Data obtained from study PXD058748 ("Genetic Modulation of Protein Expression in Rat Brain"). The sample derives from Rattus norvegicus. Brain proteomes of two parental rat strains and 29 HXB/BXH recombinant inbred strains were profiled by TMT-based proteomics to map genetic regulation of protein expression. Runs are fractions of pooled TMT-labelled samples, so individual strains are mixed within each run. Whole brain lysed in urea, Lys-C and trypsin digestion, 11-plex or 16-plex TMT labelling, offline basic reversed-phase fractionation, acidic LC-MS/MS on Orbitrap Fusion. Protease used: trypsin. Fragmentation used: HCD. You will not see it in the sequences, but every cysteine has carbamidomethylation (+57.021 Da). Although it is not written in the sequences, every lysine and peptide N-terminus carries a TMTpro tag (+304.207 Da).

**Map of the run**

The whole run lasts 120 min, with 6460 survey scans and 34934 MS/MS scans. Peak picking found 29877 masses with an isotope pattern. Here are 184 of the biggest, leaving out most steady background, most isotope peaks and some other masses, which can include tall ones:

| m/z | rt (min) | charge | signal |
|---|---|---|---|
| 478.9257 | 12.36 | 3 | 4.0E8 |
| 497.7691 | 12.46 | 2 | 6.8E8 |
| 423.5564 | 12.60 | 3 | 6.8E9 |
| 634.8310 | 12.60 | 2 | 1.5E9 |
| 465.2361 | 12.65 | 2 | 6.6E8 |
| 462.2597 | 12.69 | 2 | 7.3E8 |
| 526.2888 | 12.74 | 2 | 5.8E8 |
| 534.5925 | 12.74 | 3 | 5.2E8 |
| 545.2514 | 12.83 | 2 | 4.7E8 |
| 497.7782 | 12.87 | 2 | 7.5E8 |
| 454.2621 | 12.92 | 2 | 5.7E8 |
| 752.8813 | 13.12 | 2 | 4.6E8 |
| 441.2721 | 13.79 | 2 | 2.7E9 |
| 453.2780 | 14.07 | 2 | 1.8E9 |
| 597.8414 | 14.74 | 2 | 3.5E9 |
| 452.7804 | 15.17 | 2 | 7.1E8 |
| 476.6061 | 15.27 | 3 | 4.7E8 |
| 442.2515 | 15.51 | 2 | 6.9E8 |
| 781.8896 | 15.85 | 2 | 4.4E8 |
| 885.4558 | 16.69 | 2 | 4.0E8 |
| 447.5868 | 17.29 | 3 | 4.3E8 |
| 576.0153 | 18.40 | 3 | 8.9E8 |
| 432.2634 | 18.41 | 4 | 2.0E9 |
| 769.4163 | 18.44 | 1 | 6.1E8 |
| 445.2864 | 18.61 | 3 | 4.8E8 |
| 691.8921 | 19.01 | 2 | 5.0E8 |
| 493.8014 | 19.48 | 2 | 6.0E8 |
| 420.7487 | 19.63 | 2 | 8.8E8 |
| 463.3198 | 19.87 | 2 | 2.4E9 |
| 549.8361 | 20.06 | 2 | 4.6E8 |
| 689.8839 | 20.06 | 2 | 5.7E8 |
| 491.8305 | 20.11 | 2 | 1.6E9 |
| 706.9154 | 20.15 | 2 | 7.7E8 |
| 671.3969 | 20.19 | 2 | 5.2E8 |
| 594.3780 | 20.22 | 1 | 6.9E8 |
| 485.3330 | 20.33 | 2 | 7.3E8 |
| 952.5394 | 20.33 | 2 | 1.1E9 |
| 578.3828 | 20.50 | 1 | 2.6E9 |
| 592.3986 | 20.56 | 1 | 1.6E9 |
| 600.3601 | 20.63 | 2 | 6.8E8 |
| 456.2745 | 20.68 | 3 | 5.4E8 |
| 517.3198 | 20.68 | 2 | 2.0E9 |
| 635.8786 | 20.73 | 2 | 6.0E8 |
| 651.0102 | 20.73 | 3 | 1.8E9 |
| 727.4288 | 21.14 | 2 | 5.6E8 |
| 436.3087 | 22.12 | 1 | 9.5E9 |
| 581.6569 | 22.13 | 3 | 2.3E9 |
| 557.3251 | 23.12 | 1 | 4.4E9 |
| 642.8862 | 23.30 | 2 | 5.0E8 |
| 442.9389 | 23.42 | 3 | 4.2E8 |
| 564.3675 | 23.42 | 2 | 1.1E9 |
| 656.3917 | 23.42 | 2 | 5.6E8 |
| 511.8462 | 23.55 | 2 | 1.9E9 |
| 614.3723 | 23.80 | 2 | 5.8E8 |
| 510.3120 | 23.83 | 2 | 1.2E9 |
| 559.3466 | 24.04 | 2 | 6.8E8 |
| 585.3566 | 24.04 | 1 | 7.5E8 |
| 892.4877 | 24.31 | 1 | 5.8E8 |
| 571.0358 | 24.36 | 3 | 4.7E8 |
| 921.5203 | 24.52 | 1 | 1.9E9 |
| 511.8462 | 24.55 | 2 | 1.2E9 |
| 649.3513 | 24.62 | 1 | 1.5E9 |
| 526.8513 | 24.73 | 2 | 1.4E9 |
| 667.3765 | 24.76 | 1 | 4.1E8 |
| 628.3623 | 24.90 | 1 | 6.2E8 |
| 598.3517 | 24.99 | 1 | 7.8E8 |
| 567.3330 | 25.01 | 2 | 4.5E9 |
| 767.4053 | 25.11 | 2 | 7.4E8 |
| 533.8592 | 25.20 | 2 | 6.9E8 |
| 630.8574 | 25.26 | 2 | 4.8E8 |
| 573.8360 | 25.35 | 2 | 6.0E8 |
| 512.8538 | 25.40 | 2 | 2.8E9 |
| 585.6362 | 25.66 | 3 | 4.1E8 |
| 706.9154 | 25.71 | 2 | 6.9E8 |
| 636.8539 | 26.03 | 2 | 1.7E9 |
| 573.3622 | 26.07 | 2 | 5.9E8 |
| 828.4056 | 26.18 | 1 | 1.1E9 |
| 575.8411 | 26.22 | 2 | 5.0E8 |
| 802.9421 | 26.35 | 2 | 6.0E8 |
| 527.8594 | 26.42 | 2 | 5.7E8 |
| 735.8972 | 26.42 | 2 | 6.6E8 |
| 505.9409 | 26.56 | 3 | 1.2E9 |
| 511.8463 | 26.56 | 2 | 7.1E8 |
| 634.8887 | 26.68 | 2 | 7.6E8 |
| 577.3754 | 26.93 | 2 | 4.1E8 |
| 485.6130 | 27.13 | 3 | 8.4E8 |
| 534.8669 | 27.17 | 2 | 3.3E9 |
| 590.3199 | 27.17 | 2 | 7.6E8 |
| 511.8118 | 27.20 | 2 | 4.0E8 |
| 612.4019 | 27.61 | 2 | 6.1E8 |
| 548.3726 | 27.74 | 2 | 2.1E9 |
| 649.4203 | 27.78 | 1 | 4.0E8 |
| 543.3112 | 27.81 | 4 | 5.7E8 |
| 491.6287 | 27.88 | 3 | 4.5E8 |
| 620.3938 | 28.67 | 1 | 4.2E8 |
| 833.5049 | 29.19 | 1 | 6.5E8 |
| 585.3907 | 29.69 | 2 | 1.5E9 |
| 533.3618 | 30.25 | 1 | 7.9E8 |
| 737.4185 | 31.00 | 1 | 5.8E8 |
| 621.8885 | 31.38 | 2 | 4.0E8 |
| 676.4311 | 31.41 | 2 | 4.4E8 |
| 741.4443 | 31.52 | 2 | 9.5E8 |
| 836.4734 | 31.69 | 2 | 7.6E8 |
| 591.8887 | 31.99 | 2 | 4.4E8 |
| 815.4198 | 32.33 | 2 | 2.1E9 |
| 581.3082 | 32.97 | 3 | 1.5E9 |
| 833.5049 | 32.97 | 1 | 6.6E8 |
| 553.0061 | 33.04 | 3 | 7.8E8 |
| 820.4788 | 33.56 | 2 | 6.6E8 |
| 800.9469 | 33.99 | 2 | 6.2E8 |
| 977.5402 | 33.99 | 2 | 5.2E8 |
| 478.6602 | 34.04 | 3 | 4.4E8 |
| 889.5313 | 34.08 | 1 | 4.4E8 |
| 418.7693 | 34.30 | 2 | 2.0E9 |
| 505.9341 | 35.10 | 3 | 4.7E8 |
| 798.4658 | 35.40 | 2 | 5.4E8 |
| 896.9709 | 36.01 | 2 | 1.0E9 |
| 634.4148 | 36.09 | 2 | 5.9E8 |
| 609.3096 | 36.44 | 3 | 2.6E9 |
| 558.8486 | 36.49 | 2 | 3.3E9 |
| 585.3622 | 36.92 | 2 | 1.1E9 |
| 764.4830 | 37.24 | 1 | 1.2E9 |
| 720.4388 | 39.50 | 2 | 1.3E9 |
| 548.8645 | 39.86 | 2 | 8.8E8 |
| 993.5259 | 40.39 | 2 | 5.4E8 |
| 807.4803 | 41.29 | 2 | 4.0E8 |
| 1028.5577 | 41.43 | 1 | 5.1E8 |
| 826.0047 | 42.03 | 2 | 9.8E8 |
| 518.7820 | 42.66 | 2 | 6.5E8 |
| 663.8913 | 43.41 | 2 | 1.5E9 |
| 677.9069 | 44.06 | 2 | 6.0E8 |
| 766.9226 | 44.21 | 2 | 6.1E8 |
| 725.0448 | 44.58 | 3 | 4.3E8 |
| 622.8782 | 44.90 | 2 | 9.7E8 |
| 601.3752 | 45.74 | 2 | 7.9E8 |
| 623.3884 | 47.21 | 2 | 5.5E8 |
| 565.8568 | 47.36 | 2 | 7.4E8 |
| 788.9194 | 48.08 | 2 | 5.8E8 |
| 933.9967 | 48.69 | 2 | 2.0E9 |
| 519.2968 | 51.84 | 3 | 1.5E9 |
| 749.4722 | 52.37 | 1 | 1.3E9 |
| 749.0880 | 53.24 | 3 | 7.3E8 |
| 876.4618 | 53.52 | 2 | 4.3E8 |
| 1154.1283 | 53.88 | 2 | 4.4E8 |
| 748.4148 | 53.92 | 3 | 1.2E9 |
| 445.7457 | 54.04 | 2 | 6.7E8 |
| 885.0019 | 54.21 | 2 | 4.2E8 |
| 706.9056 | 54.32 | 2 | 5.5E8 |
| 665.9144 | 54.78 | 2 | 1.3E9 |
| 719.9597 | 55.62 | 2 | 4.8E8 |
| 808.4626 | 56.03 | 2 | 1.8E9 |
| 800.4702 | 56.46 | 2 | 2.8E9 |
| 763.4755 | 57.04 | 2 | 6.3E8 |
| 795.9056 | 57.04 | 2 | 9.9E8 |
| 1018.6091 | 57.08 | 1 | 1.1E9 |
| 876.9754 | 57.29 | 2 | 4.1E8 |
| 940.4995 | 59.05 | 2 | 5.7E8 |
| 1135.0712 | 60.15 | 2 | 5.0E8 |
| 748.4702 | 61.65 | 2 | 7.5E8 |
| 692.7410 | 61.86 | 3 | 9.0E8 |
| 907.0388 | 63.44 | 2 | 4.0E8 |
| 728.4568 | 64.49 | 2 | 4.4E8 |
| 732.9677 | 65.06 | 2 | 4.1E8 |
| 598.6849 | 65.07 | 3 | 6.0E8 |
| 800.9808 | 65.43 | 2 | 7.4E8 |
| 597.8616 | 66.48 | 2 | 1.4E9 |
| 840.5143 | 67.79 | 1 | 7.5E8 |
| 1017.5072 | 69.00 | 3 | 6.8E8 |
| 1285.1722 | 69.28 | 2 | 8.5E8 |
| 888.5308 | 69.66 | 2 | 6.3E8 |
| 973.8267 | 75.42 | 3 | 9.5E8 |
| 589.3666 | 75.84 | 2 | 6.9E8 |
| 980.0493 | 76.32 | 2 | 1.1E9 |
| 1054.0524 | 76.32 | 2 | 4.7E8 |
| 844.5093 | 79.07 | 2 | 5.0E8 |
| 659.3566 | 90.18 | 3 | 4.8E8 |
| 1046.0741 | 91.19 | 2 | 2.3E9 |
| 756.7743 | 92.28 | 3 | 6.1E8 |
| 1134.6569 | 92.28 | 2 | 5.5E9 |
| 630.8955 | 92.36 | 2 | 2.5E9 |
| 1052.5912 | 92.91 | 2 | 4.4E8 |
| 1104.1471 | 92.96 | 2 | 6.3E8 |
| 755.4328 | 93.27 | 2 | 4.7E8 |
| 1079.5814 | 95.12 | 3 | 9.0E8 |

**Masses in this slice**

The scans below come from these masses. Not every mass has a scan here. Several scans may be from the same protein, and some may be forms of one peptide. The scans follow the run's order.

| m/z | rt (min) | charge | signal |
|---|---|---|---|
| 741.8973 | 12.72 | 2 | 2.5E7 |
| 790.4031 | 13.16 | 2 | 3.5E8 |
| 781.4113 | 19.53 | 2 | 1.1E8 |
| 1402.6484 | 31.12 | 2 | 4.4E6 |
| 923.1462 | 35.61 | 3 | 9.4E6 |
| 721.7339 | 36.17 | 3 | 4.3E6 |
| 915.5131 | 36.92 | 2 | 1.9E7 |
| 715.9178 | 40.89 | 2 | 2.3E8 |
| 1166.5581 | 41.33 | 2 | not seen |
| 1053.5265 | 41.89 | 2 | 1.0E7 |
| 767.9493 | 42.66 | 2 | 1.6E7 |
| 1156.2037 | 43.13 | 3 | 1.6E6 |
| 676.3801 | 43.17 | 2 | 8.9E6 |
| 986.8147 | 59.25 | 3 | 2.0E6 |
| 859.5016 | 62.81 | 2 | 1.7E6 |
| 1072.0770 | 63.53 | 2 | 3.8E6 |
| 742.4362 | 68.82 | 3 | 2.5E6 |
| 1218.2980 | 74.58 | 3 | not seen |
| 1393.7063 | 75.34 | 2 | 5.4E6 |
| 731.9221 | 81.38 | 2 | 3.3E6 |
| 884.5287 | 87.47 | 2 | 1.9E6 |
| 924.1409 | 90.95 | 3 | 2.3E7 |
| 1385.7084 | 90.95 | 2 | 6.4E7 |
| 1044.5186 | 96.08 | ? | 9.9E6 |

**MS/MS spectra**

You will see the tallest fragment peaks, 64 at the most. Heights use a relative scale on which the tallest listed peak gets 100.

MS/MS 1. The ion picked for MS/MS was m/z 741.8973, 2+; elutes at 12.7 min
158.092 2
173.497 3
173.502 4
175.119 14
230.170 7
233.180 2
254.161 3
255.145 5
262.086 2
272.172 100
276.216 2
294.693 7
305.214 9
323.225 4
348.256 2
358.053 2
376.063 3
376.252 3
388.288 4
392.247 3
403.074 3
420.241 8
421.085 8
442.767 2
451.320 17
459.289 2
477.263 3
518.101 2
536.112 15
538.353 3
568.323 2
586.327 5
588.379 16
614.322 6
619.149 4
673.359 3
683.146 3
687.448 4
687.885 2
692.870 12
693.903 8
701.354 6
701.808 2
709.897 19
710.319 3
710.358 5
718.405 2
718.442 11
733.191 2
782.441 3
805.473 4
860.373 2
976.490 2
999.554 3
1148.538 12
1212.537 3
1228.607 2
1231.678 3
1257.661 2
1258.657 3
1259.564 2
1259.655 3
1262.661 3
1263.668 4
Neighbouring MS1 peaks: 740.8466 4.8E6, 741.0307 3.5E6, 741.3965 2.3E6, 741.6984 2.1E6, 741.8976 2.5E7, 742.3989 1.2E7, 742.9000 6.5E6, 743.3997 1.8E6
Labelled peaks: y1+ +K (451.320), y2+ +S (538.353), y4+ +PM[+15.9949] (782.441), b1+ +D (420.241), b2+ +G (477.263), b3+ +H (614.322), b4+ +S (701.354), y4-CH4SO+ (718.442), y5-CH4SO+ (805.473), y7-CH4SO+ (999.554), a1+ (392.247), a3+ (586.327), a4+ (673.359), p-CH4SO++ (709.897), cleaved tag (305.214)
First choice: DGHSPM[+15.9949]SK
Estimated probability: 90%
Source protein: Microtubule-associated protein 1A (Map1a, P34926)

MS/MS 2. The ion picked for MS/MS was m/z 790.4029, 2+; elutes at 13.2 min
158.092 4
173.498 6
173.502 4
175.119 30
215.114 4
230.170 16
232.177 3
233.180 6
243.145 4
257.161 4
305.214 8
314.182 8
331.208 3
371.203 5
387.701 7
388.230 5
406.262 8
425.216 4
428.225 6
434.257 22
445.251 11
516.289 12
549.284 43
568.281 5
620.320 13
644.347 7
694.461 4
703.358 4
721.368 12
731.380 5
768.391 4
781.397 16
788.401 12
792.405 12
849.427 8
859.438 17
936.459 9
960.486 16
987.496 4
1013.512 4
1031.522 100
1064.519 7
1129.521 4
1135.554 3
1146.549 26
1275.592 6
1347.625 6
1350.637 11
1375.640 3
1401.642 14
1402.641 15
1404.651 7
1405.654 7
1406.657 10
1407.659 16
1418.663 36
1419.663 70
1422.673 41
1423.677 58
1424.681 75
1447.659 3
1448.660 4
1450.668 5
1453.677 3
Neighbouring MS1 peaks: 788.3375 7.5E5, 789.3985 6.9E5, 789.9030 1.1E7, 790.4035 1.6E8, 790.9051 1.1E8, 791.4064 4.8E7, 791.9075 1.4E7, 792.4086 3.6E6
Labelled peaks: y1+ +R (175.119), y3+ +GV (331.208), y4+ +G (388.230), y5+ +G (445.251), y6+ +A (516.289), y7+ +Q (644.347), y8+ +S (731.380), y9+ +G (788.401), y10+ +A (859.438), y11+ +T (960.486), y12+ +A (1031.522), y13+ +D (1146.549), b1+ +E (434.257), b2+ +D (549.284), b3+ +A (620.320), b4+ +T (721.368), b5+ +A (792.405), b6+ +G (849.427), b7+ +S (936.459), b8+ +Q (1064.519), b9+ +A (1135.554), y1-NH3+ (158.092), y2-NH3+ (257.161), y3-NH3+ (314.182), y4-NH3+ (371.203), y5-NH3+ (428.225), y12-H2O+ (1013.512), y13-NH3+ (1129.521), b4-H2O+ (703.358), a1+ (406.262), p-H2O++ (781.397), cleaved tag (305.214)
First choice: EDATAGSQAGGGVR
Estimated probability: 99%
Source protein: Solute carrier family 12 member 2 (Slc12a2, E9PTX9)

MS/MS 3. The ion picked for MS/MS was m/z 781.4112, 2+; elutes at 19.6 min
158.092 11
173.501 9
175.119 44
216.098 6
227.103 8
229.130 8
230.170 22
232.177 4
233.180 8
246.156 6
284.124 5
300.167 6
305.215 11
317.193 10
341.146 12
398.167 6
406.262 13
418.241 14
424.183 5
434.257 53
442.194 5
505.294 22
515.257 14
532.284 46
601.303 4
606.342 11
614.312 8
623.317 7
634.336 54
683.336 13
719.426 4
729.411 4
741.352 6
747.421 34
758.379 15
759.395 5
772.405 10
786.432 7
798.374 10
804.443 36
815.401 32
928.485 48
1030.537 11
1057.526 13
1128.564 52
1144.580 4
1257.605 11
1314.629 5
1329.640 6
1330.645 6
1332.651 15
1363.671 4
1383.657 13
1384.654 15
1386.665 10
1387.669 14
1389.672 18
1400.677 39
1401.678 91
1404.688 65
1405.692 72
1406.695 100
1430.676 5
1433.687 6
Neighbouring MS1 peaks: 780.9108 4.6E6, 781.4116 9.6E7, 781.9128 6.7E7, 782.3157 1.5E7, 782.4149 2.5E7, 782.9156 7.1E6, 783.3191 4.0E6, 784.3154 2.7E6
Labelled peaks: y1+ +R (175.119), y2+ +A (246.156), y3+ +A (317.193), y4+ +T (418.241), y5+ +N (532.284), y7+ +PE (758.379), y8+ +G (815.401), y9+ +L (928.485), y10+ +E (1057.526), y11+ +A (1128.564), b1+ +E (434.257), b2+ +A (505.294), b3+ +E (634.336), b4+ +L (747.421), b5+ +G (804.443), b7+ +PE (1030.537), b8+ +N (1144.580), y1-NH3+ (158.092), y2-NH3+ (229.130), y3-NH3+ (300.167), y5-NH3+ (515.257), y7-NH3+ (741.352), y8-NH3+ (798.374), b4-H2O+ (729.411), b5-H2O+ (786.432), a1+ (406.262), a3+ (606.342), a4+ (719.426), p-H2O++ (772.405), internal NT (216.098), internal PE (227.103), internal GPE (284.124), internal PEN (341.146), internal GPEN (398.167), internal PENT (442.194), cleaved tag (305.215)
First choice: EAELGPENTAAR
Estimated probability: 99%
Source protein: Microtubule-associated protein 1A (Map1a, P34926)

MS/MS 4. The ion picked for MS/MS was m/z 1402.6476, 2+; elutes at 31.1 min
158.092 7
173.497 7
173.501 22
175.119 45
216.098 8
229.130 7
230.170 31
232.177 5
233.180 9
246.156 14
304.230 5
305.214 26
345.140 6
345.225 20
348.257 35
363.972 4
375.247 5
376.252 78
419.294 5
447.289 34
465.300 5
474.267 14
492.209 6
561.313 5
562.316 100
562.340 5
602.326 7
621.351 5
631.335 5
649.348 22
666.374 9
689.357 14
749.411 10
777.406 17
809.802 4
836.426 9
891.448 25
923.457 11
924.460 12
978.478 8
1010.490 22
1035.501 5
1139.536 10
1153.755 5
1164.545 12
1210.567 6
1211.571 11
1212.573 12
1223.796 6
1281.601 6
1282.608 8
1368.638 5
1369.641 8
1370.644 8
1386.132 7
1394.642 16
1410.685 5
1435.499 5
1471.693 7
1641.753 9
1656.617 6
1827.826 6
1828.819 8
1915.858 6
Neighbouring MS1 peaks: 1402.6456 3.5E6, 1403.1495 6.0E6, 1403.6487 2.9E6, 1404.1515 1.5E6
Labelled peaks: y1+ +R (175.119), y2+ +A (246.156), y3+ +V (345.225), y4+ +E (474.267), y5+ +Q (602.326), y6+ +S (689.357), y7+ +F (836.426), y8+ +S (923.457), y9+ +S (1010.490), y10+ +E (1139.536), y11+ +A (1210.567), y12+ +A (1281.601), y13+ +S (1368.638), b1+ +A (376.252), b2+ +A (447.289), b3+ +D (562.316), b4+ +S (649.348), b5+ +Q (777.406), b6+ +N (891.448), b7+ +S (978.478), b8+ +G (1035.501), b9+ +E (1164.545), y1-NH3+ (158.092), y2-NH3+ (229.130), b4-H2O+ (631.335), a1+ (348.257), a2+ (419.294), a4+ (621.351), a5+ (749.411), internal SQ (216.098), internal SQE (345.140), internal FSQE (492.209), cleaved tag (305.214), y8+ isotope (924.460), y12+ isotope (1282.608), y13+ isotope (1369.641), y13+ 2nd isotope (1370.644)
First choice: AADSQNSGEGNTSAAESSFSQEVAR
Estimated probability: 99%
Source protein: Nucleoprotein TPR (Tpr, F1MA98)

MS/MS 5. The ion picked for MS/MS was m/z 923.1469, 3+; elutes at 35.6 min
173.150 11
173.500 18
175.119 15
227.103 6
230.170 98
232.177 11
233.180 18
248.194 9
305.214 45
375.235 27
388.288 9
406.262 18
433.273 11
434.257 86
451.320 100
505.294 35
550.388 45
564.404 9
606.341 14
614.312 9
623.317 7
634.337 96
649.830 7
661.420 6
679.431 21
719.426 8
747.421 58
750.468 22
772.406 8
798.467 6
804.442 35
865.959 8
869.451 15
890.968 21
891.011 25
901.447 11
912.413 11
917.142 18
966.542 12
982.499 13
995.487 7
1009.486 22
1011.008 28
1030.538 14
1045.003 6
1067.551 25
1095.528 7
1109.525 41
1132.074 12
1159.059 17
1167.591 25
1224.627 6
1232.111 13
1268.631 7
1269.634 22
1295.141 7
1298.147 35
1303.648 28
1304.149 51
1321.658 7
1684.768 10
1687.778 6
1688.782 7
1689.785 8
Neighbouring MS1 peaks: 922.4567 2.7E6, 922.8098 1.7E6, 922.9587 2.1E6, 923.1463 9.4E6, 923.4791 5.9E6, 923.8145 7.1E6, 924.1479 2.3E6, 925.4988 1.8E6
Relative to scan 3, the neutral mass is about 1205.61 Da heavier. Recurring here: that scan's b1+, b2+, b3+, b4+, b5+ and b7+.
Labelled peaks: y1+ +K (451.320), y2+ +V (550.388), y3+ +E (679.431), y4+ +A (750.468), y6+ +SE (966.542), y8+ +EE (1224.627), y13++ (869.451), y15++ +PE (982.499), y16++ +G (1011.008), y17++ +L (1067.551), y18++ +E (1132.074), y19++ +A (1167.591), b1+ +E (434.257), b2+ +A (505.294), b3+ +E (634.337), b4+ +L (747.421), b5+ +G (804.442), b7+ +PE (1030.538), b12++ (772.406), b14++ +EE (901.447), b16++ +SE (1009.486), b17++ +A (1045.003), b18++ +E (1109.525), b19++ +V (1159.059), y3-H2O+ (661.420), a1+ (406.262), a3+ (606.341), a4+ (719.426), p-H2O+++ (917.142), internal PE (227.103), cleaved tag (305.214)
First choice: EAELGPENTAAREESEAEVK
Estimated probability: 99%
Source protein: Microtubule-associated protein 1A (Map1a, P34926)

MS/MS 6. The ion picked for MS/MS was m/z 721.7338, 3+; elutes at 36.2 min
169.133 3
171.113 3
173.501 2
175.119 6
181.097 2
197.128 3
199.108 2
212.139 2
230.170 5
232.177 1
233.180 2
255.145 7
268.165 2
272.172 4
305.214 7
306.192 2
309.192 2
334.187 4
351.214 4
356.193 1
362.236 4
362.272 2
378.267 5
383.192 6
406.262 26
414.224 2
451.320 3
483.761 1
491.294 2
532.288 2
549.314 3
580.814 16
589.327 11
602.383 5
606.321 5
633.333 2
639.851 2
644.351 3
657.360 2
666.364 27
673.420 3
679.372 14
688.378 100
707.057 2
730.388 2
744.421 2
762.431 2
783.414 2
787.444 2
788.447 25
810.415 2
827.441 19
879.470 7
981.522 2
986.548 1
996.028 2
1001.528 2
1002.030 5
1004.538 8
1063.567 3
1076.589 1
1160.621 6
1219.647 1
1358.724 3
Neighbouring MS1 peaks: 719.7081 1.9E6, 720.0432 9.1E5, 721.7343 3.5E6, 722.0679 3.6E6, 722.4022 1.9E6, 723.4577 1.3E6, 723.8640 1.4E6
Labelled peaks: y1+ +R (175.119), y2+ +P (272.172), y5+ +PYT (633.333), y6+ +P (730.388), y7+ +P (827.441), y7++ (414.224), y10++ +PPR (589.327), y11++ +T (639.851), y12++ +P (688.378), y16++ (879.470), b1+ +T (406.262), b3+ +PV (602.383), b4+ +A (673.420), b5+ +D (788.447), b7+ +PT (986.548), y2-NH3+ (255.145), y3-NH3+ (356.193), y7-NH3+ (810.415), y8-NH3++ (483.761), y9-NH3+ (1063.567), y9-NH3++ (532.288), y10-NH3+ (1160.621), y10-NH3++ (580.814), y12-NH3+ (1358.724), y12-H2O++ (679.372), a1+ (378.267), internal PV-CO (169.133), internal VA (171.113), internal PT-H2O (181.097), internal PV (197.128), internal PT (199.108), internal PVA (268.165), internal PPR (351.214), internal PVAD (383.192), internal PTPPR (549.314), cleaved tag (305.214)
First choice: TPVADPTPPRPPPYTPR
Estimated probability: 99%
Source protein: DnaJ homolog subfamily C member 30, mitochondrial (Dnajc30, A6J0F1)

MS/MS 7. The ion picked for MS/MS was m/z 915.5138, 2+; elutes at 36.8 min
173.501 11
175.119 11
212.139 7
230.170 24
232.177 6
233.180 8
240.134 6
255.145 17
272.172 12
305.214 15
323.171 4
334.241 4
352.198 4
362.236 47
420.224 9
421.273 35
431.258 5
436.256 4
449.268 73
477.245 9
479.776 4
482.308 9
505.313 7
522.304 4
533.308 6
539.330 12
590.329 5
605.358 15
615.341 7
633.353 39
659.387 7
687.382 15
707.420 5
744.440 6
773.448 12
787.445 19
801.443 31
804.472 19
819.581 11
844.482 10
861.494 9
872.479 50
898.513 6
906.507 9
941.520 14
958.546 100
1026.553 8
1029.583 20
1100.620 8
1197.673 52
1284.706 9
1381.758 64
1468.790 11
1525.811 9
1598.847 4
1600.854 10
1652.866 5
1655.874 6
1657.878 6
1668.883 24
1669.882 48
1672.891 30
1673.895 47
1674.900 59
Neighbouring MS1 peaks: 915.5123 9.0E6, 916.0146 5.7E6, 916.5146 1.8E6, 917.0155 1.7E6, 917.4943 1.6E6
Labelled peaks: y1+ +R (175.119), y2+ +P (272.172), y4+ +PL (482.308), y5+ +G (539.330), y7+ +PA (707.420), y8+ +P (804.472), y9+ +G (861.494), y10+ +P (958.546), y10++ (479.776), y11+ +A (1029.583), y12+ +A (1100.620), y13+ +P (1197.673), y14+ +S (1284.706), y15+ +P (1381.758), y16+ +S (1468.790), b1+ +G (362.236), b2+ +S (449.268), b4+ +PS (633.353), b6+ +PA (801.443), b7+ +A (872.479), b9+ +PG (1026.553), y2-NH3+ (255.145), y5-NH3+ (522.304), y8-NH3+ (787.445), y10-NH3+ (941.520), b4-H2O+ (615.341), a1+ (334.241), a2+ (421.273), a4+ (605.358), a6+ (773.448), a7+ (844.482), p-H2O++ (906.507), internal PAA (240.134), internal APGP (323.171), internal PGPPA (420.224), internal PAGPL (436.256), internal PGPPAG (477.245), internal PPAGPL (533.308), cleaved tag (305.214)
First choice: GSPSPAAPGPPAGPLPR
Estimated probability: 99%
Source protein: Capping protein regulator and myosin 1 linker 2 (Carmil2, A0A8I6AF10)

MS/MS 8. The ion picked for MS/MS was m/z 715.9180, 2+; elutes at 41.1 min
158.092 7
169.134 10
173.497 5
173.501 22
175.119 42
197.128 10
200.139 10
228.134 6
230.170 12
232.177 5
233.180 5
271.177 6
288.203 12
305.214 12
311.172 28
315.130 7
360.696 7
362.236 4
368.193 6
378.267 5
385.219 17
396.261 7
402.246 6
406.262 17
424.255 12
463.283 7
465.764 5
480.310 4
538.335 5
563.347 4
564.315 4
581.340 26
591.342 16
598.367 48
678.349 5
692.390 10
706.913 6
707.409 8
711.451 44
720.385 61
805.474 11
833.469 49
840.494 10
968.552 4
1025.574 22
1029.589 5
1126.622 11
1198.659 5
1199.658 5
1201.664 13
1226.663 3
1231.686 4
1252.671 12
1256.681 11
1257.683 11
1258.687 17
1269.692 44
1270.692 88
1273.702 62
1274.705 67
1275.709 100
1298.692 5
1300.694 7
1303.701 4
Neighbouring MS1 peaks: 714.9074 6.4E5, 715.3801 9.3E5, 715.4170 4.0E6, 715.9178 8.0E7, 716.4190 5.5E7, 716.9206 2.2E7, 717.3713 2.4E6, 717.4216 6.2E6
Labelled peaks: y1+ +R (175.119), y2+ +L (288.203), y3+ +N (402.246), y5+ +PV (598.367), y6+ +I (711.451), y7+ +E (840.494), y8+ +Q (968.552), y9+ +G (1025.574), b1+ +T (406.262), b2+ +G (463.283), b3+ +Q (591.342), b4+ +E (720.385), b5+ +I (833.469), b7+ +PV (1029.589), y1-NH3+ (158.092), y2-NH3+ (271.177), y3-NH3+ (385.219), y5-NH3+ (581.340), a1+ (378.267), a3+ (563.347), a4+ (692.390), a5+ (805.474), p-H2O++ (706.913), p-NH3++ (707.409), internal PVN (311.172), internal GQE (315.130), internal IPVN (424.255), cleaved tag (305.214)
First choice: TGQEIPVNLR
Estimated probability: 99%
Source protein: Cytosolic non-specific dipeptidase (Cndp2, Q6Q0N1)

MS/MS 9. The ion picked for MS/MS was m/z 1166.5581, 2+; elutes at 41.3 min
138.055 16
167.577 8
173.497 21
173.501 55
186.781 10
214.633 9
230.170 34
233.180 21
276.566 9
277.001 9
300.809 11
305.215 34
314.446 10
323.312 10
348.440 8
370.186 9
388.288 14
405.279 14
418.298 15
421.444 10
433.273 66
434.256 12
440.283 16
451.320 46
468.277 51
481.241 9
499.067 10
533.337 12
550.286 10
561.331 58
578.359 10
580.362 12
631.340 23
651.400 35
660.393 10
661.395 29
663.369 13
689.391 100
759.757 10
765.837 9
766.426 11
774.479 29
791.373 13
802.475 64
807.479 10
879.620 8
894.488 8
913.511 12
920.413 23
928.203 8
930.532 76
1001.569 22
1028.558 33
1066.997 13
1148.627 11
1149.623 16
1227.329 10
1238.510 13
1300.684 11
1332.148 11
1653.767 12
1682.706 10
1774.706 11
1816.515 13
Labelled peaks: y1+ +K (451.320), y2+ +E (580.362), y3+ +A (651.400), y4+ +D (766.426), y5+ +Q (894.488), b1+ +Y (468.277), b2+ +Y (631.340), b3+ +C (791.373), b4+ +E (920.413), b7+ +SCA (1238.510), a1+ (440.283), cleaved tag (305.215)
First choice: YYCESCASLQDAEK
Estimated probability: 99%
Source protein: ubiquitinyl hydrolase 1 (Usp35, F1M8S4)

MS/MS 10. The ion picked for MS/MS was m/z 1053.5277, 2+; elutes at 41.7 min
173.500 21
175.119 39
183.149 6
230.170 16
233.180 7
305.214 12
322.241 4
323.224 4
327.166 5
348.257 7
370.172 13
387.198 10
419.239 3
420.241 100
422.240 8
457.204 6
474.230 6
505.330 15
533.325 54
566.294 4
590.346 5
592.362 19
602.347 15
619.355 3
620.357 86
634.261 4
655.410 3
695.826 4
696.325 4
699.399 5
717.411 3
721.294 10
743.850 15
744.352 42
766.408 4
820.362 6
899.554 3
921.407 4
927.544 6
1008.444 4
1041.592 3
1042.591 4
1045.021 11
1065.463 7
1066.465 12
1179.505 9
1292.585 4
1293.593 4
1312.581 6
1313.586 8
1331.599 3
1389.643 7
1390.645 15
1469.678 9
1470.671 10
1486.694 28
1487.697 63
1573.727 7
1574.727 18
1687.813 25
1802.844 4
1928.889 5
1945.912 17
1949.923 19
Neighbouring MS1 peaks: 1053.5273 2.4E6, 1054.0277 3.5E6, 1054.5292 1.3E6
Labelled peaks: y1+ +R (175.119), y3+ +PD (387.198), y4+ +S (474.230), y5+ +C (634.261), y6+ +S (721.294), y7+ +V (820.362), y8+ +T (921.407), y9+ +S (1008.444), y10+ +G (1065.463), y11+ +N (1179.505), y12+ +L (1292.585), y13+ +P (1389.643), y14+ +P (1486.694), y14++ (743.850), y15+ +S (1573.727), b1+ +D (420.241), b2+ +L (533.325), b3+ +S (620.357), b4+ +P (717.411), b6+ +PL (927.544), b7+ +N (1041.592), y3-NH3+ (370.172), y4-NH3+ (457.204), y14-NH3+ (1469.678), b3-H2O+ (602.347), b4-H2O+ (699.399), a2+ (505.330), a3+ (592.362), a6+ (899.554), p-NH3++ (1045.021), internal PPLN (422.240), internal PPLNGS (566.294), cleaved tag (305.214), b7+ isotope (1042.591), y12+ isotope (1293.593), y14-NH3+ isotope (1470.671)
First choice: DLSPPLNGSTVSCSPDR
Estimated probability: 99%
Source protein: Microtubule-associated protein 1A (Map1a, P34926)

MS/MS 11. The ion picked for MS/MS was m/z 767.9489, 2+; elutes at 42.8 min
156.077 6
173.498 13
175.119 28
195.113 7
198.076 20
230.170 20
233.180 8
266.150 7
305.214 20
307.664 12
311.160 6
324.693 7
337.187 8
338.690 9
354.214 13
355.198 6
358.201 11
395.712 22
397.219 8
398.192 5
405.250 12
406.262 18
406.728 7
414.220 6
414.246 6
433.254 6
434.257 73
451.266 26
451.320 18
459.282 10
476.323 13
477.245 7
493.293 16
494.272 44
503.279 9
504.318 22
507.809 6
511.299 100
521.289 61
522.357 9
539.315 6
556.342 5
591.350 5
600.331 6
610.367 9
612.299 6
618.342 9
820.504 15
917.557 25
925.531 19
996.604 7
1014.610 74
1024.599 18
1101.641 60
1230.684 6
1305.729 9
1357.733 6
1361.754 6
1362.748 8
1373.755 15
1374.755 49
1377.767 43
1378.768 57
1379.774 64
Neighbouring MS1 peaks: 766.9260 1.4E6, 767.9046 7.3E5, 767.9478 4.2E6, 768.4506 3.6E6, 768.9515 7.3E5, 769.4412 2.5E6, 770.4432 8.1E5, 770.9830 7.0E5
Labelled peaks: y1+ +R (175.119), y4+ +PAA (414.246), y5+ +P (511.299), y6+ +V (610.367), y8+ +PL (820.504), y9+ +P (917.557), y9++ (459.282), y10+ +P (1014.610), y10++ (507.809), y11+ +S (1101.641), b1+ +E (434.257), b2+ +S (521.289), b3+ +P (618.342), b6+ +PPL (925.531), b7+ +V (1024.599), y4-NH3+ (397.219), y5-NH3+ (494.272), b2-H2O+ (503.279), b3-H2O+ (600.331), a1+ (406.262), a2+ (493.293), a7+ (996.604), internal PP (195.113), internal PPA (266.150), internal PPAA (337.187), internal PPPL (405.250), internal PPPLV (504.318), cleaved tag (305.214)
First choice: ESPPPLVPPAAR
Estimated probability: 99%
Source protein: Methylosome protein WDR77 (Wdr77, Q4QR85)

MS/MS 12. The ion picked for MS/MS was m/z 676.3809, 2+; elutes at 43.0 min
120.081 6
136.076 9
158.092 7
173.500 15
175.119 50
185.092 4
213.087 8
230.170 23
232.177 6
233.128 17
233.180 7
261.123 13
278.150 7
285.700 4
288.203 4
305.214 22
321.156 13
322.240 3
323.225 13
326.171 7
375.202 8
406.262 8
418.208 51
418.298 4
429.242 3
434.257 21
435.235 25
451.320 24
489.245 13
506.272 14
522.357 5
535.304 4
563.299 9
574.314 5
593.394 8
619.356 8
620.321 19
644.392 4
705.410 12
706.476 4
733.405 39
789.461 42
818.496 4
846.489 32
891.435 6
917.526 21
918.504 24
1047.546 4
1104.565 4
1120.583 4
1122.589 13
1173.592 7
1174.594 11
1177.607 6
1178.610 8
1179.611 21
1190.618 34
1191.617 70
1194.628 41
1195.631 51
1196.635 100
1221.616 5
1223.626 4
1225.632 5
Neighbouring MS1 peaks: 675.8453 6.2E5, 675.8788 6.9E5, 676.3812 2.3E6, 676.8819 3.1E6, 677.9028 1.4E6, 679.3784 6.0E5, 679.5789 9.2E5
Labelled peaks: y1+ +R (175.119), y3+ +PY (435.235), y4+ +A (506.272), y5+ +L (619.356), y7+ +GL (789.461), y8+ +E (918.504), b1+ +E (434.257), b2+ +E (563.299), b3+ +G (620.321), b4+ +L (733.405), b5+ +L (846.489), b6+ +A (917.526), y1-NH3+ (158.092), y2-NH3+ (321.156), y3-NH3+ (418.208), y4-NH3+ (489.245), a1+ (406.262), a2+ (535.304), a4+ (705.410), a5+ (818.496), immonium Y (136.076), cleaved tag (305.214)
First choice: EEGLLAPYR
Estimated probability: 99%
Source protein: Peroxisomal membrane protein PMP34 (Slc25a17, B2GUY8)

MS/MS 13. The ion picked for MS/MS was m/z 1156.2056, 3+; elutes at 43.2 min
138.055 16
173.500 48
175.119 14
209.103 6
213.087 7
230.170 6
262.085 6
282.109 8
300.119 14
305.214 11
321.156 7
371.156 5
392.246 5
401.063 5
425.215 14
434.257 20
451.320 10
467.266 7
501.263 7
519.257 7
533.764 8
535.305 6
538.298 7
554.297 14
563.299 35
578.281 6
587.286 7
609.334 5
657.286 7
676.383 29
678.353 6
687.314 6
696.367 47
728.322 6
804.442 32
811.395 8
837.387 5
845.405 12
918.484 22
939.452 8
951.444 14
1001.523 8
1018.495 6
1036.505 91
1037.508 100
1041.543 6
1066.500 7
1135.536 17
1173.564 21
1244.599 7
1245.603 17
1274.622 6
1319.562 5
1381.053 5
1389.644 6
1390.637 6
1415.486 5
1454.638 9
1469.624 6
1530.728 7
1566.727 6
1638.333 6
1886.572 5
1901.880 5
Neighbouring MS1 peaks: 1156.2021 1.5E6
Labelled peaks: y1+ +R (175.119), y3+ +SY (425.215), y4+ +L (538.298), y5+ +A (609.334), y6+ +S (696.367), y7+ +D (811.395), y8+ +Q (939.452), y9+ +P (1036.505), y10+ +H (1173.564), y10++ (587.286), y11+ +A (1244.599), y14+ +SQA (1530.728), b1+ +E (434.257), b2+ +E (563.299), b3+ +L (676.383), b4+ +Q (804.442), b5+ +N (918.484), b11+ (1566.727), y2-NH3+ (321.156), y6-H2O+ (678.353), y9-H2O+ (1018.495), y10-H2O++ (578.281), b6-CH4SO+ (1001.523), b7-NH3+ (1135.536), b9-CH4SO+ (1274.622), b10-CH4SO+ (1389.644), a2+ (535.305), internal AH (209.103), internal PD (213.087), internal NM[+15.9949] (262.085), internal PDS-H2O (282.109), internal PDS (300.119), internal PDSA (371.156), cleaved tag (305.214), y9+ isotope (1037.508), b10-CH4SO+ isotope (1390.637)
First choice: EELQNM[+15.9949]SADDLPDSASQAAHPQDSALSYR
Estimated probability: 99%
Source protein: GTPase activating protein and VPS9 domains 1 (Gapvd1, A0A8I5Y674)

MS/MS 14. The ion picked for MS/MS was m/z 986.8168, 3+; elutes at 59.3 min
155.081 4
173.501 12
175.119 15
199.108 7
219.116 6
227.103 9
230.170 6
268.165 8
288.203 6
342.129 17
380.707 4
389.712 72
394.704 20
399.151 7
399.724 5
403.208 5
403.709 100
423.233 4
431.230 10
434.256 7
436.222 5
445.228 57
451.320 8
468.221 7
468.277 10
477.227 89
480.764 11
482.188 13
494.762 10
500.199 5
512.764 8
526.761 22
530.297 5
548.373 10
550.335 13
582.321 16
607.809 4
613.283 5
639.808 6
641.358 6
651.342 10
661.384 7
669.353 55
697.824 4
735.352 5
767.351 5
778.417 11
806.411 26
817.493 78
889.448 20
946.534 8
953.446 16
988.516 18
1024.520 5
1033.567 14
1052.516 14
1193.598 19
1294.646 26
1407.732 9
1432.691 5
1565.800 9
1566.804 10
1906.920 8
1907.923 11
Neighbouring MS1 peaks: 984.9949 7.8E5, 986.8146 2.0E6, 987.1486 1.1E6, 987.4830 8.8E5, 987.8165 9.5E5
Labelled peaks: y1+ +R (175.119), y2+ +L (288.203), y4+ +YV (550.335), y7+ +PGI (817.493), y8+ +E (946.534), y9+ +S (1033.567), y10+ +C (1193.598), y11+ +T (1294.646), y12+ +L (1407.732), y14+ +GT (1565.800), y17+ +PED (1906.920), b1+ +Y (468.277), b2+ +N (582.321), b3+ +S (669.353), b4+ +H (806.411), b4++ (403.709), b5+ +M[+15.9949] (953.446), b5++ (477.227), b6+ +V (1052.516), b6++ (526.761), b8++ +PE (639.808), b3-H2O+ (651.342), b4-H2O++ (394.704), b5-CH4SO+ (889.448), b5-H2O++ (468.221), b6-CH4SO+ (988.516), b11-H2O++ (767.351), a3+ (641.358), a4+ (778.417), a6+ (1024.520), internal PG (155.081), internal PE-CO (199.108), internal PE (227.103), internal PGI (268.165), internal PED (342.129), internal PEDG (399.151), internal PGIY (431.230), internal PEDGT (500.199), internal PGIYV (530.297), internal PEDGTL (613.283), y14+ isotope (1566.804), y17+ isotope (1907.923)
First choice: YNSHM[+15.9949]VPEDGTLTCSEPGIYVLR
Estimated probability: 99%
Source protein: SEC14-like protein 2 (Sec14l2, Q99MS0)

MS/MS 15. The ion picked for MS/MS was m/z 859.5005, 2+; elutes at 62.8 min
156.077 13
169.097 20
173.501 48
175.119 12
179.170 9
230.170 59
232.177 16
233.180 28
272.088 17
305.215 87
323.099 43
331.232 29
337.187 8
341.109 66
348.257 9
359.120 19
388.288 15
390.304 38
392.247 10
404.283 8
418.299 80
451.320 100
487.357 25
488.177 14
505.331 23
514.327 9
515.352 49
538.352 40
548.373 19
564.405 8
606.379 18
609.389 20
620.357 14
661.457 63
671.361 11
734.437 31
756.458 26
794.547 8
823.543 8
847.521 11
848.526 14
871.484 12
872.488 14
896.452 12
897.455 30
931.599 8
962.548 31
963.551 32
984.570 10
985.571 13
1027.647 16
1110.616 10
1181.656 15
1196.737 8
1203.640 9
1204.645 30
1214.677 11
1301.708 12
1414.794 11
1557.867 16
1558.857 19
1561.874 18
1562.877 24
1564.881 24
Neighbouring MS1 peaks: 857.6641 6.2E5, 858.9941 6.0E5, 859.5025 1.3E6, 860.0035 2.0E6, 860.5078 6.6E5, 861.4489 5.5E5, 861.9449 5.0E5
Labelled peaks: y1+ +K (451.320), y2+ +S (538.352), y3+ +A (609.389), y4+ +F (756.458), y5+ +D (871.484), y6+ +L (984.570), b1+ +I (418.299), b2+ +S (505.331), b3+ +T (606.379), b4+ +Q (734.437), b5+ +L (847.521), b6+ +D (962.548), a1+ (390.304), cleaved tag (305.215), b6+ isotope (963.551)
First choice: ISTQLDFASK
Estimated probability: 99%
Source protein: Nucleoprotein TPR (Tpr, F1MA98)

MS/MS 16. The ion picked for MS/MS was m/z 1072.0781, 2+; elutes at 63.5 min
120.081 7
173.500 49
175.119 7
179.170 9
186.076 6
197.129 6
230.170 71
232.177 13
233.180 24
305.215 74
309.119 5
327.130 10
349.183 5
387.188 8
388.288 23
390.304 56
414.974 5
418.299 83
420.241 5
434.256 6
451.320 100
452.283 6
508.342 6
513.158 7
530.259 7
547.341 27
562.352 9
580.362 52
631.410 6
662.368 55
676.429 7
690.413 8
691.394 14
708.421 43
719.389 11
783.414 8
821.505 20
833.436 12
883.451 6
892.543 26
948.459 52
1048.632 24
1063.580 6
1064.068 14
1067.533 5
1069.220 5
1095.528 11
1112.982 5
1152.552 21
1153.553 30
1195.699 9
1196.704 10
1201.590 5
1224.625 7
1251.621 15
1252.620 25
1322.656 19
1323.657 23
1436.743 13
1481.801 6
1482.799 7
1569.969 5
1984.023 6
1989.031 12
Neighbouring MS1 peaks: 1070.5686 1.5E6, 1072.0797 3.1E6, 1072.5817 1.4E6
Labelled peaks: y1+ +K (451.320), y2+ +E (580.362), y3+ +Q (708.421), y4+ +I (821.505), y5+ +A (892.543), y7+ +GV (1048.632), y8+ +F (1195.699), y11+ +GND (1481.801), b1+ +I (418.299), b2+ +E (547.341), b3+ +D (662.368), b4+ +G (719.389), b5+ +N (833.436), b6+ +D (948.459), b7+ +F (1095.528), b8+ +G (1152.552), b9+ +V (1251.621), b10+ +A (1322.656), y2-H2O+ (562.352), y3-H2O+ (690.413), y3-NH3+ (691.394), a1+ (390.304), a7+ (1067.533), immonium F (120.081), cleaved tag (305.215), b8+ isotope (1153.553), y8+ isotope (1196.704), b10+ isotope (1323.657), y11+ isotope (1482.799)
First choice: IEDGNDFGVAIQEK
Estimated probability: 99%
Source protein: Proteasome activator complex subunit 2 (Psme2, Q63798)

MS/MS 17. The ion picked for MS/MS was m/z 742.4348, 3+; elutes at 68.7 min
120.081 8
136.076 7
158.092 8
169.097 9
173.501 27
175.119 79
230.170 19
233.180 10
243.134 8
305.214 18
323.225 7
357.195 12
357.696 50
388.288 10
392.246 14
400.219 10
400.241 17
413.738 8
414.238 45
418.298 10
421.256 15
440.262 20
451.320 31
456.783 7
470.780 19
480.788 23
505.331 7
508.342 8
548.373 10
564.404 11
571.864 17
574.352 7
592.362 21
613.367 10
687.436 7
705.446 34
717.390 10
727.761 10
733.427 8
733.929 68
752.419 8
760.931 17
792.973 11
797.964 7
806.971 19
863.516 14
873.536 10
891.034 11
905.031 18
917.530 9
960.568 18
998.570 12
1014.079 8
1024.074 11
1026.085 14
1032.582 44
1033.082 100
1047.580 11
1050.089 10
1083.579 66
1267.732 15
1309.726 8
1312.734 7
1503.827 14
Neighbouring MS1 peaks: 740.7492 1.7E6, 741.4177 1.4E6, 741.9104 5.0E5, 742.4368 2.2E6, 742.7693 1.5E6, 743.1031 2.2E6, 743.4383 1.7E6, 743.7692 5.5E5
Labelled peaks: y1+ +R (175.119), y5+ (613.367), y11+ (1083.579), y15++ (760.931), y18++ +LSL (917.530), b1+ +S (392.246), b2+ +L (505.331), b3+ +S (592.362), b4+ +L (705.446), b6+ +PA (873.536), b8++ +LR (571.864), b14++ (806.971), b16++ +PV (905.031), y1-NH3+ (158.092), y3-NH3+ (400.219), y15-NH3+ (1503.827), y15-NH3++ (752.419), b3-H2O+ (574.352), b4-H2O+ (687.436), b14-H2O++ (797.964), cleaved tag (305.214)
First choice: SLSLPALRPSGAGTPVLER
Estimated probability: 99%
Source protein: Pleckstrin homology domain-containing family G member 5 (Plekhg5, Q6RFZ7)

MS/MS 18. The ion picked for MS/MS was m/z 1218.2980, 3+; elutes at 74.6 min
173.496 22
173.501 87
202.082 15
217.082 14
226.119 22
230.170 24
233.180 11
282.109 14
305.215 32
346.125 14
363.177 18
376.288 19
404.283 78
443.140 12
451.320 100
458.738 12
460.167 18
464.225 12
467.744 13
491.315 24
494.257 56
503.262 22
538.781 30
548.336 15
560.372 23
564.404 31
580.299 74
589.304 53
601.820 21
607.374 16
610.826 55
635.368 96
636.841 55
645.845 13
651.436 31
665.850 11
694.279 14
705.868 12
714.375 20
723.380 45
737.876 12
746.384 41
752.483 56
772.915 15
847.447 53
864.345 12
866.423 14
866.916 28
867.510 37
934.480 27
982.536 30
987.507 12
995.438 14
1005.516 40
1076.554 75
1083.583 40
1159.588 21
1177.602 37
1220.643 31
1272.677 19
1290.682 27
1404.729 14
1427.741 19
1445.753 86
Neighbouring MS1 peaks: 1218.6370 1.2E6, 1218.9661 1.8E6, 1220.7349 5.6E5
Labelled peaks: y1+ +K (451.320), y2+ +I (564.404), y3+ +S (651.436), y4+ +T (752.483), y5+ +D (867.510), y6+ +D (982.536), y7+ +T (1083.583), y8+ +H (1220.643), y8++ (610.826), y10+ +PQ (1445.753), y10++ (723.380), y11++ +V (772.915), b1+ +V (404.283), b2+ +S (491.315), b3+ +G (548.336), b4+ +S (635.368), b6+ +PD (847.447), b7+ +S (934.480), b8+ +A (1005.516), b9+ +A (1076.554), b10+ +T (1177.602), b11+ +L (1290.682), b12+ +N (1404.729), y8-H2O++ (601.820), y9-H2O++ (665.850), y10-H2O+ (1427.741), y10-H2O++ (714.375), b8-H2O+ (987.507), b10-H2O+ (1159.588), b11-H2O+ (1272.677), a1+ (376.288), a4+ (607.374), internal NS (202.082), internal SE (217.082), internal PQ (226.119), internal SEE (346.125), internal PQH (363.177), internal NSEE (460.167), internal PQHT (464.225), internal PQHTDD (694.279), cleaved tag (305.215)
First choice: VSGSPDSAATLNSEEFVLVPQHTDDTSIK
Estimated probability: 99%
Source protein: RAB GTPase activating protein 1-like (Rabgap1l, A0A8I6AXS5)

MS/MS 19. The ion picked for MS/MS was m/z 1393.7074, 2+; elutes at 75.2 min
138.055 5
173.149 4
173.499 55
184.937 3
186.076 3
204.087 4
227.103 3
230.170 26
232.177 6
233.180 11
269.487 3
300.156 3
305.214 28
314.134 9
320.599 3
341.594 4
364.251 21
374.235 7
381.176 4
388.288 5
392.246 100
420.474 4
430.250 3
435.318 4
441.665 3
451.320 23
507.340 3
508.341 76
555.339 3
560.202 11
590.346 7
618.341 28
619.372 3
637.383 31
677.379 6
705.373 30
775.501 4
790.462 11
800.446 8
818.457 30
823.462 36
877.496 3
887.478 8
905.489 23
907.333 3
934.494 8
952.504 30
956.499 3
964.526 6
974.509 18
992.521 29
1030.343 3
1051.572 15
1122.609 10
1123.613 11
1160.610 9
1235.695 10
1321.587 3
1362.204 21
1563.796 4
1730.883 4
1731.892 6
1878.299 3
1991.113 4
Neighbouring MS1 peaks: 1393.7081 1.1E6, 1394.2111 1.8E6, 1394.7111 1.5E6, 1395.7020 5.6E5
Labelled peaks: y1+ +K (451.320), y2+ +G (508.341), y3+ +E (637.383), y4+ +W (823.462), y5+ +E (952.504), y6+ +V (1051.572), y7+ +A (1122.609), y8+ +L (1235.695), b1+ +S (392.246), b3+ +PE (618.341), b4+ +S (705.373), b5+ +L (818.457), b6+ +S (905.489), b7+ +S (992.521), b9+ +PA (1160.610), y3-H2O+ (619.372), y5-H2O+ (934.494), y13-CH4SO+ (1730.883), b5-H2O+ (800.446), b6-H2O+ (887.478), b7-H2O+ (974.509), a1+ (364.251), a3+ (590.346), a4+ (677.379), a5+ (790.462), a6+ (877.496), a7+ (964.526), internal PE (227.103), internal DLA (300.156), internal PES (314.134), internal PAM[+15.9949]ED (560.202), cleaved tag (305.214), y7+ isotope (1123.613), y13-CH4SO+ isotope (1731.892)
First choice: SPESLSSPAM[+15.9949]EDLAVEWEGK
Estimated probability: 99%
Source protein: Microtubule-associated protein 1A (Map1a, P34926)

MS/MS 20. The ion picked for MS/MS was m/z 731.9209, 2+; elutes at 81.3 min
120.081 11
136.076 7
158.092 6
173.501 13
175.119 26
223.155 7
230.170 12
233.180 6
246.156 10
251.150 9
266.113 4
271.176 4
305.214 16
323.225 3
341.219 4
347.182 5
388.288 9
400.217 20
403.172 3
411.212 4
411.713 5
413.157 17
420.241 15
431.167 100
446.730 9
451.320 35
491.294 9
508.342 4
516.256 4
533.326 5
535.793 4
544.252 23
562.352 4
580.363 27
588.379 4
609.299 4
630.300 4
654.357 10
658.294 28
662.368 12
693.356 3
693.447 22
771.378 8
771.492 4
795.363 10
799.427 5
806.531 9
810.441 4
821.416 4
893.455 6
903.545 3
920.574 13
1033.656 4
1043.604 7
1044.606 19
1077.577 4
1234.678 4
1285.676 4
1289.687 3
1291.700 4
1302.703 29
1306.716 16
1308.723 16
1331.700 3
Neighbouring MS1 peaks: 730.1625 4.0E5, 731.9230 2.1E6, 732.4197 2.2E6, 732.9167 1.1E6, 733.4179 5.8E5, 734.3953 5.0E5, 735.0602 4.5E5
Labelled peaks: y1+ +R (175.119), y9+ (1043.604), b1+ +D (420.241), b2+ +L (533.326), b3+ +C (693.356), b4+ +Q (821.416), y1-NH3+ (158.092), y2-NH3+ (271.176), cleaved tag (305.214)
First choice: DLCQALAVLR
Estimated probability: 90%
Source protein: Spectrin, beta, non-erythrocytic 4 (Sptbn4, A0A0G2K677)

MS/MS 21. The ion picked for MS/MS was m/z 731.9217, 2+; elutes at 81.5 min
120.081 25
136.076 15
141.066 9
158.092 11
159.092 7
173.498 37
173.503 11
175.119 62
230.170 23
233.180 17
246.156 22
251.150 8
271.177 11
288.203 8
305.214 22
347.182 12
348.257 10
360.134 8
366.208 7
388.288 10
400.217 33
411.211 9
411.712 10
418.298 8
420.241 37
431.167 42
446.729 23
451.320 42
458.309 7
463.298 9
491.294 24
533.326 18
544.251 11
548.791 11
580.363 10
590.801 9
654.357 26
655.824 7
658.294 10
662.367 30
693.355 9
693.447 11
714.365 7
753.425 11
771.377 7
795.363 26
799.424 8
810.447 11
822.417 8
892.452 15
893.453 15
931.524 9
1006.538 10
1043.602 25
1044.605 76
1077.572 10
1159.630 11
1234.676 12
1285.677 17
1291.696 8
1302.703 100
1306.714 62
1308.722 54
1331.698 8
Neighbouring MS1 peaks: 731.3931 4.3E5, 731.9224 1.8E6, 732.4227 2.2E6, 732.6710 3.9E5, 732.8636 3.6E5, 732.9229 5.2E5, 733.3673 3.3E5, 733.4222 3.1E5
Same precursor as scan 20 and at about the same time. Shared peaks include that scan's b1+, b2+, b3+, y1+ and y9+.
Labelled peaks: y1+ +R (175.119), y2+ +L (288.203), y4+ +AV (458.309), y9+ (1043.602), b1+ +D (420.241), b2+ +L (533.326), b3+ +C (693.355), b5+ +QA (892.452), y1-NH3+ (158.092), y2-NH3+ (271.177), cleaved tag (305.214), b5+ isotope (893.453)
First choice: DLCQALAVLR
Estimated probability: 99%
Source protein: Spectrin, beta, non-erythrocytic 4 (Sptbn4, A0A0G2K677)

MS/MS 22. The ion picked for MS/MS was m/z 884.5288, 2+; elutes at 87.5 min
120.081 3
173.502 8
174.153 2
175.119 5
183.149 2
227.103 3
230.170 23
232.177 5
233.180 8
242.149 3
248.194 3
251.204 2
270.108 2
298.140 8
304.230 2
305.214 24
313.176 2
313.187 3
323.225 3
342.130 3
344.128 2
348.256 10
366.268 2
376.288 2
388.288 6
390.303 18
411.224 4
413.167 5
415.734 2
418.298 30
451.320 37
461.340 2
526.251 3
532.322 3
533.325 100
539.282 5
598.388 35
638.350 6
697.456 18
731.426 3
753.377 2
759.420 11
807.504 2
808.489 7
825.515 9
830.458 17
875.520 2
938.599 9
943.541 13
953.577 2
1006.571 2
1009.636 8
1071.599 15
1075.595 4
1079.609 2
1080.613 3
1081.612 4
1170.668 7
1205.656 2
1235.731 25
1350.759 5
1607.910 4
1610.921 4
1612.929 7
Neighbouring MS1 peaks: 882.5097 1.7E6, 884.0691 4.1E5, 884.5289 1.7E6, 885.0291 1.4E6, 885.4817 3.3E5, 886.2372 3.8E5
Labelled peaks: y1+ +K (451.320), y2+ +F (598.388), y3+ +V (697.456), y4+ +Q (825.515), y5+ +L (938.599), y6+ +A (1009.636), y8+ +PE (1235.731), y9+ +D (1350.759), b1+ +I (418.298), b2+ +D (533.325), b4+ +PE (759.420), b5+ +A (830.458), b6+ +L (943.541), b7+ +Q (1071.599), b8+ +V (1170.668), y4-H2O+ (807.504), y4-NH3+ (808.489), a1+ (390.303), a4+ (731.426), p-H2O++ (875.520), internal PE (227.103), internal LQ (242.149), internal PEA (298.140), internal ALQ (313.187), internal DPE (342.130), internal PEAL (411.224), internal DPEA (413.167), internal PEALQ (539.282), internal PEALQV (638.350), immonium F (120.081), cleaved tag (305.214)
First choice: IDPEALQVFK
Estimated probability: 99%
Source protein: Ankyrin repeat and SOCS box protein 1 (Asb1, A0A8I5ZYZ6)

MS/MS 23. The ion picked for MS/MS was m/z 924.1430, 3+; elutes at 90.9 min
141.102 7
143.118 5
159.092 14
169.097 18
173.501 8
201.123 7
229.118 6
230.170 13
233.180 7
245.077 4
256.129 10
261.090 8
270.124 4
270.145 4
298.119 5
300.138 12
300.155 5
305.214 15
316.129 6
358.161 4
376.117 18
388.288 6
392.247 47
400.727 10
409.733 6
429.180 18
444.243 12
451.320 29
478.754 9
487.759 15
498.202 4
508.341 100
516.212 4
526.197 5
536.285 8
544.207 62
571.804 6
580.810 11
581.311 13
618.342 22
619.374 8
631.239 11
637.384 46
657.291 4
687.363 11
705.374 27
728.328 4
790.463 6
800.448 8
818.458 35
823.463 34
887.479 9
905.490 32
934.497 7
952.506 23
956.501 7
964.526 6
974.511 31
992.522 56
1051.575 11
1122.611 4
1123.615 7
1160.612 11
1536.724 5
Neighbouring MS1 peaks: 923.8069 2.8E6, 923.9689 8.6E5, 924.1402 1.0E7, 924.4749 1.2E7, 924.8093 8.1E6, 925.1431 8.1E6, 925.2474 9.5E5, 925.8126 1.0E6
Relative to scan 19, the neutral mass is about 15.99 Da lighter. The peaks in common include scan 19's b9+, y1+, y2+, y3+, y4+, y5+, y6+ and y7+.
Labelled peaks: y1+ +K (451.320), y2+ +G (508.341), y3+ +E (637.384), y4+ +W (823.463), y5+ +E (952.506), y6+ +V (1051.575), y7+ +A (1122.611), b1+ +S (392.247), b3+ +PE (618.342), b4+ +S (705.374), b5+ +L (818.458), b6+ +S (905.490), b7+ +S (992.522), b9+ +PA (1160.612), y3-H2O+ (619.374), y5-H2O+ (934.497), b4-H2O+ (687.363), b5-H2O+ (800.448), b6-H2O+ (887.479), b7-H2O+ (974.511), a5+ (790.463), a7+ (964.526), internal PA-CO (141.102), internal PA (169.097), internal SL (201.123), internal DL (229.118), internal ED (245.077), internal SPA (256.129), internal ME (261.090), internal EW-H2O (298.119), internal PAM (300.138), internal DLA (300.155), internal EW (316.129), internal EDL (358.161), internal MED (376.117), internal PAME (429.180), internal PAMED (544.207), internal PAMEDL (657.291), immonium W (159.092), cleaved tag (305.214)
First choice: SPESLSSPAMEDLAVEWEGK
Estimated probability: 99%
Source protein: Microtubule-associated protein 1A (Map1a, P34926)

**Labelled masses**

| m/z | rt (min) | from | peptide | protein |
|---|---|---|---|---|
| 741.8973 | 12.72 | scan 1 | DGHSPM[+15.9949]SK | Map1a |
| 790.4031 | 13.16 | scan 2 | EDATAGSQAGGGVR | Slc12a2 |
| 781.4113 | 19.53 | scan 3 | EAELGPENTAAR | Map1a |
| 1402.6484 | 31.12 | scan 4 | AADSQNSGEGNTSAAESSFSQEVAR | Tpr |
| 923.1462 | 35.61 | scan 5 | EAELGPENTAAREESEAEVK | Map1a |
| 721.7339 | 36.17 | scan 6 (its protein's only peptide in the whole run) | TPVADPTPPRPPPYTPR | Dnajc30 (rests on one peptide) |
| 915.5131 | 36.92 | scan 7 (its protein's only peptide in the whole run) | GSPSPAAPGPPAGPLPR | Carmil2 (rests on one peptide) |
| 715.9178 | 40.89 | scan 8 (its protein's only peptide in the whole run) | TGQEIPVNLR | Cndp2 (rests on one peptide) |
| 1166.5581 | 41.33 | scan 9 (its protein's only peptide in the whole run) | YYCESCASLQDAEK | Usp35 (rests on one peptide) |
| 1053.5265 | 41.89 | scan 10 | DLSPPLNGSTVSCSPDR | Map1a |
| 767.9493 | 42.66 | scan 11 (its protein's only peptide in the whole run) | ESPPPLVPPAAR | Wdr77 (rests on one peptide) |
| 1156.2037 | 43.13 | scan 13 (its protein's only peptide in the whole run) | EELQNM[+15.9949]SADDLPDSASQAAHPQDSALSYR | Gapvd1 (rests on one peptide) |
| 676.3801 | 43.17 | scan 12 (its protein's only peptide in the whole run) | EEGLLAPYR | Slc25a17 (rests on one peptide) |
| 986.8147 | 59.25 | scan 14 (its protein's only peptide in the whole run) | YNSHM[+15.9949]VPEDGTLTCSEPGIYVLR | Sec14l2 (rests on one peptide) |
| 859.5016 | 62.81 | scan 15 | ISTQLDFASK | Tpr |
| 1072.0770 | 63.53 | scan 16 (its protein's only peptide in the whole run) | IEDGNDFGVAIQEK | Psme2 (rests on one peptide) |
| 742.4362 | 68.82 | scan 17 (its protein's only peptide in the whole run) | SLSLPALRPSGAGTPVLER | Plekhg5 (rests on one peptide) |
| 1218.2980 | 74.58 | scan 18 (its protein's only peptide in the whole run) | VSGSPDSAATLNSEEFVLVPQHTDDTSIK | Rabgap1l (rests on one peptide) |
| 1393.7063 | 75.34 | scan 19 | SPESLSSPAM[+15.9949]EDLAVEWEGK | Map1a |
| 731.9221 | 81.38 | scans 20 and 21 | DLCQALAVLR | Sptbn4 |
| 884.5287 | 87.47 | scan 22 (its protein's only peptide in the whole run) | IDPEALQVFK | Asb1 (rests on one peptide) |
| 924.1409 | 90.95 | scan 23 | SPESLSSPAMEDLAVEWEGK | Map1a |
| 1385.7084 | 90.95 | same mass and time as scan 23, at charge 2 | SPESLSSPAMEDLAVEWEGK | Map1a |
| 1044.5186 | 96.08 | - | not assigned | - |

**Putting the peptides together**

- Scans 1, 3, 5, 10, 19 and 23: 5 peptides of Microtubule-associated protein 1A (Map1a, P34926). These scans cover residues 629-648, 1301-1320, 2041-2057 and 2632-2639 of its 2774 residues.
- Scans 4 and 15: 2 peptides of Nucleoprotein TPR (Tpr, F1MA98). These scans cover residues 714-723 and 2028-2052 of its 2360 residues.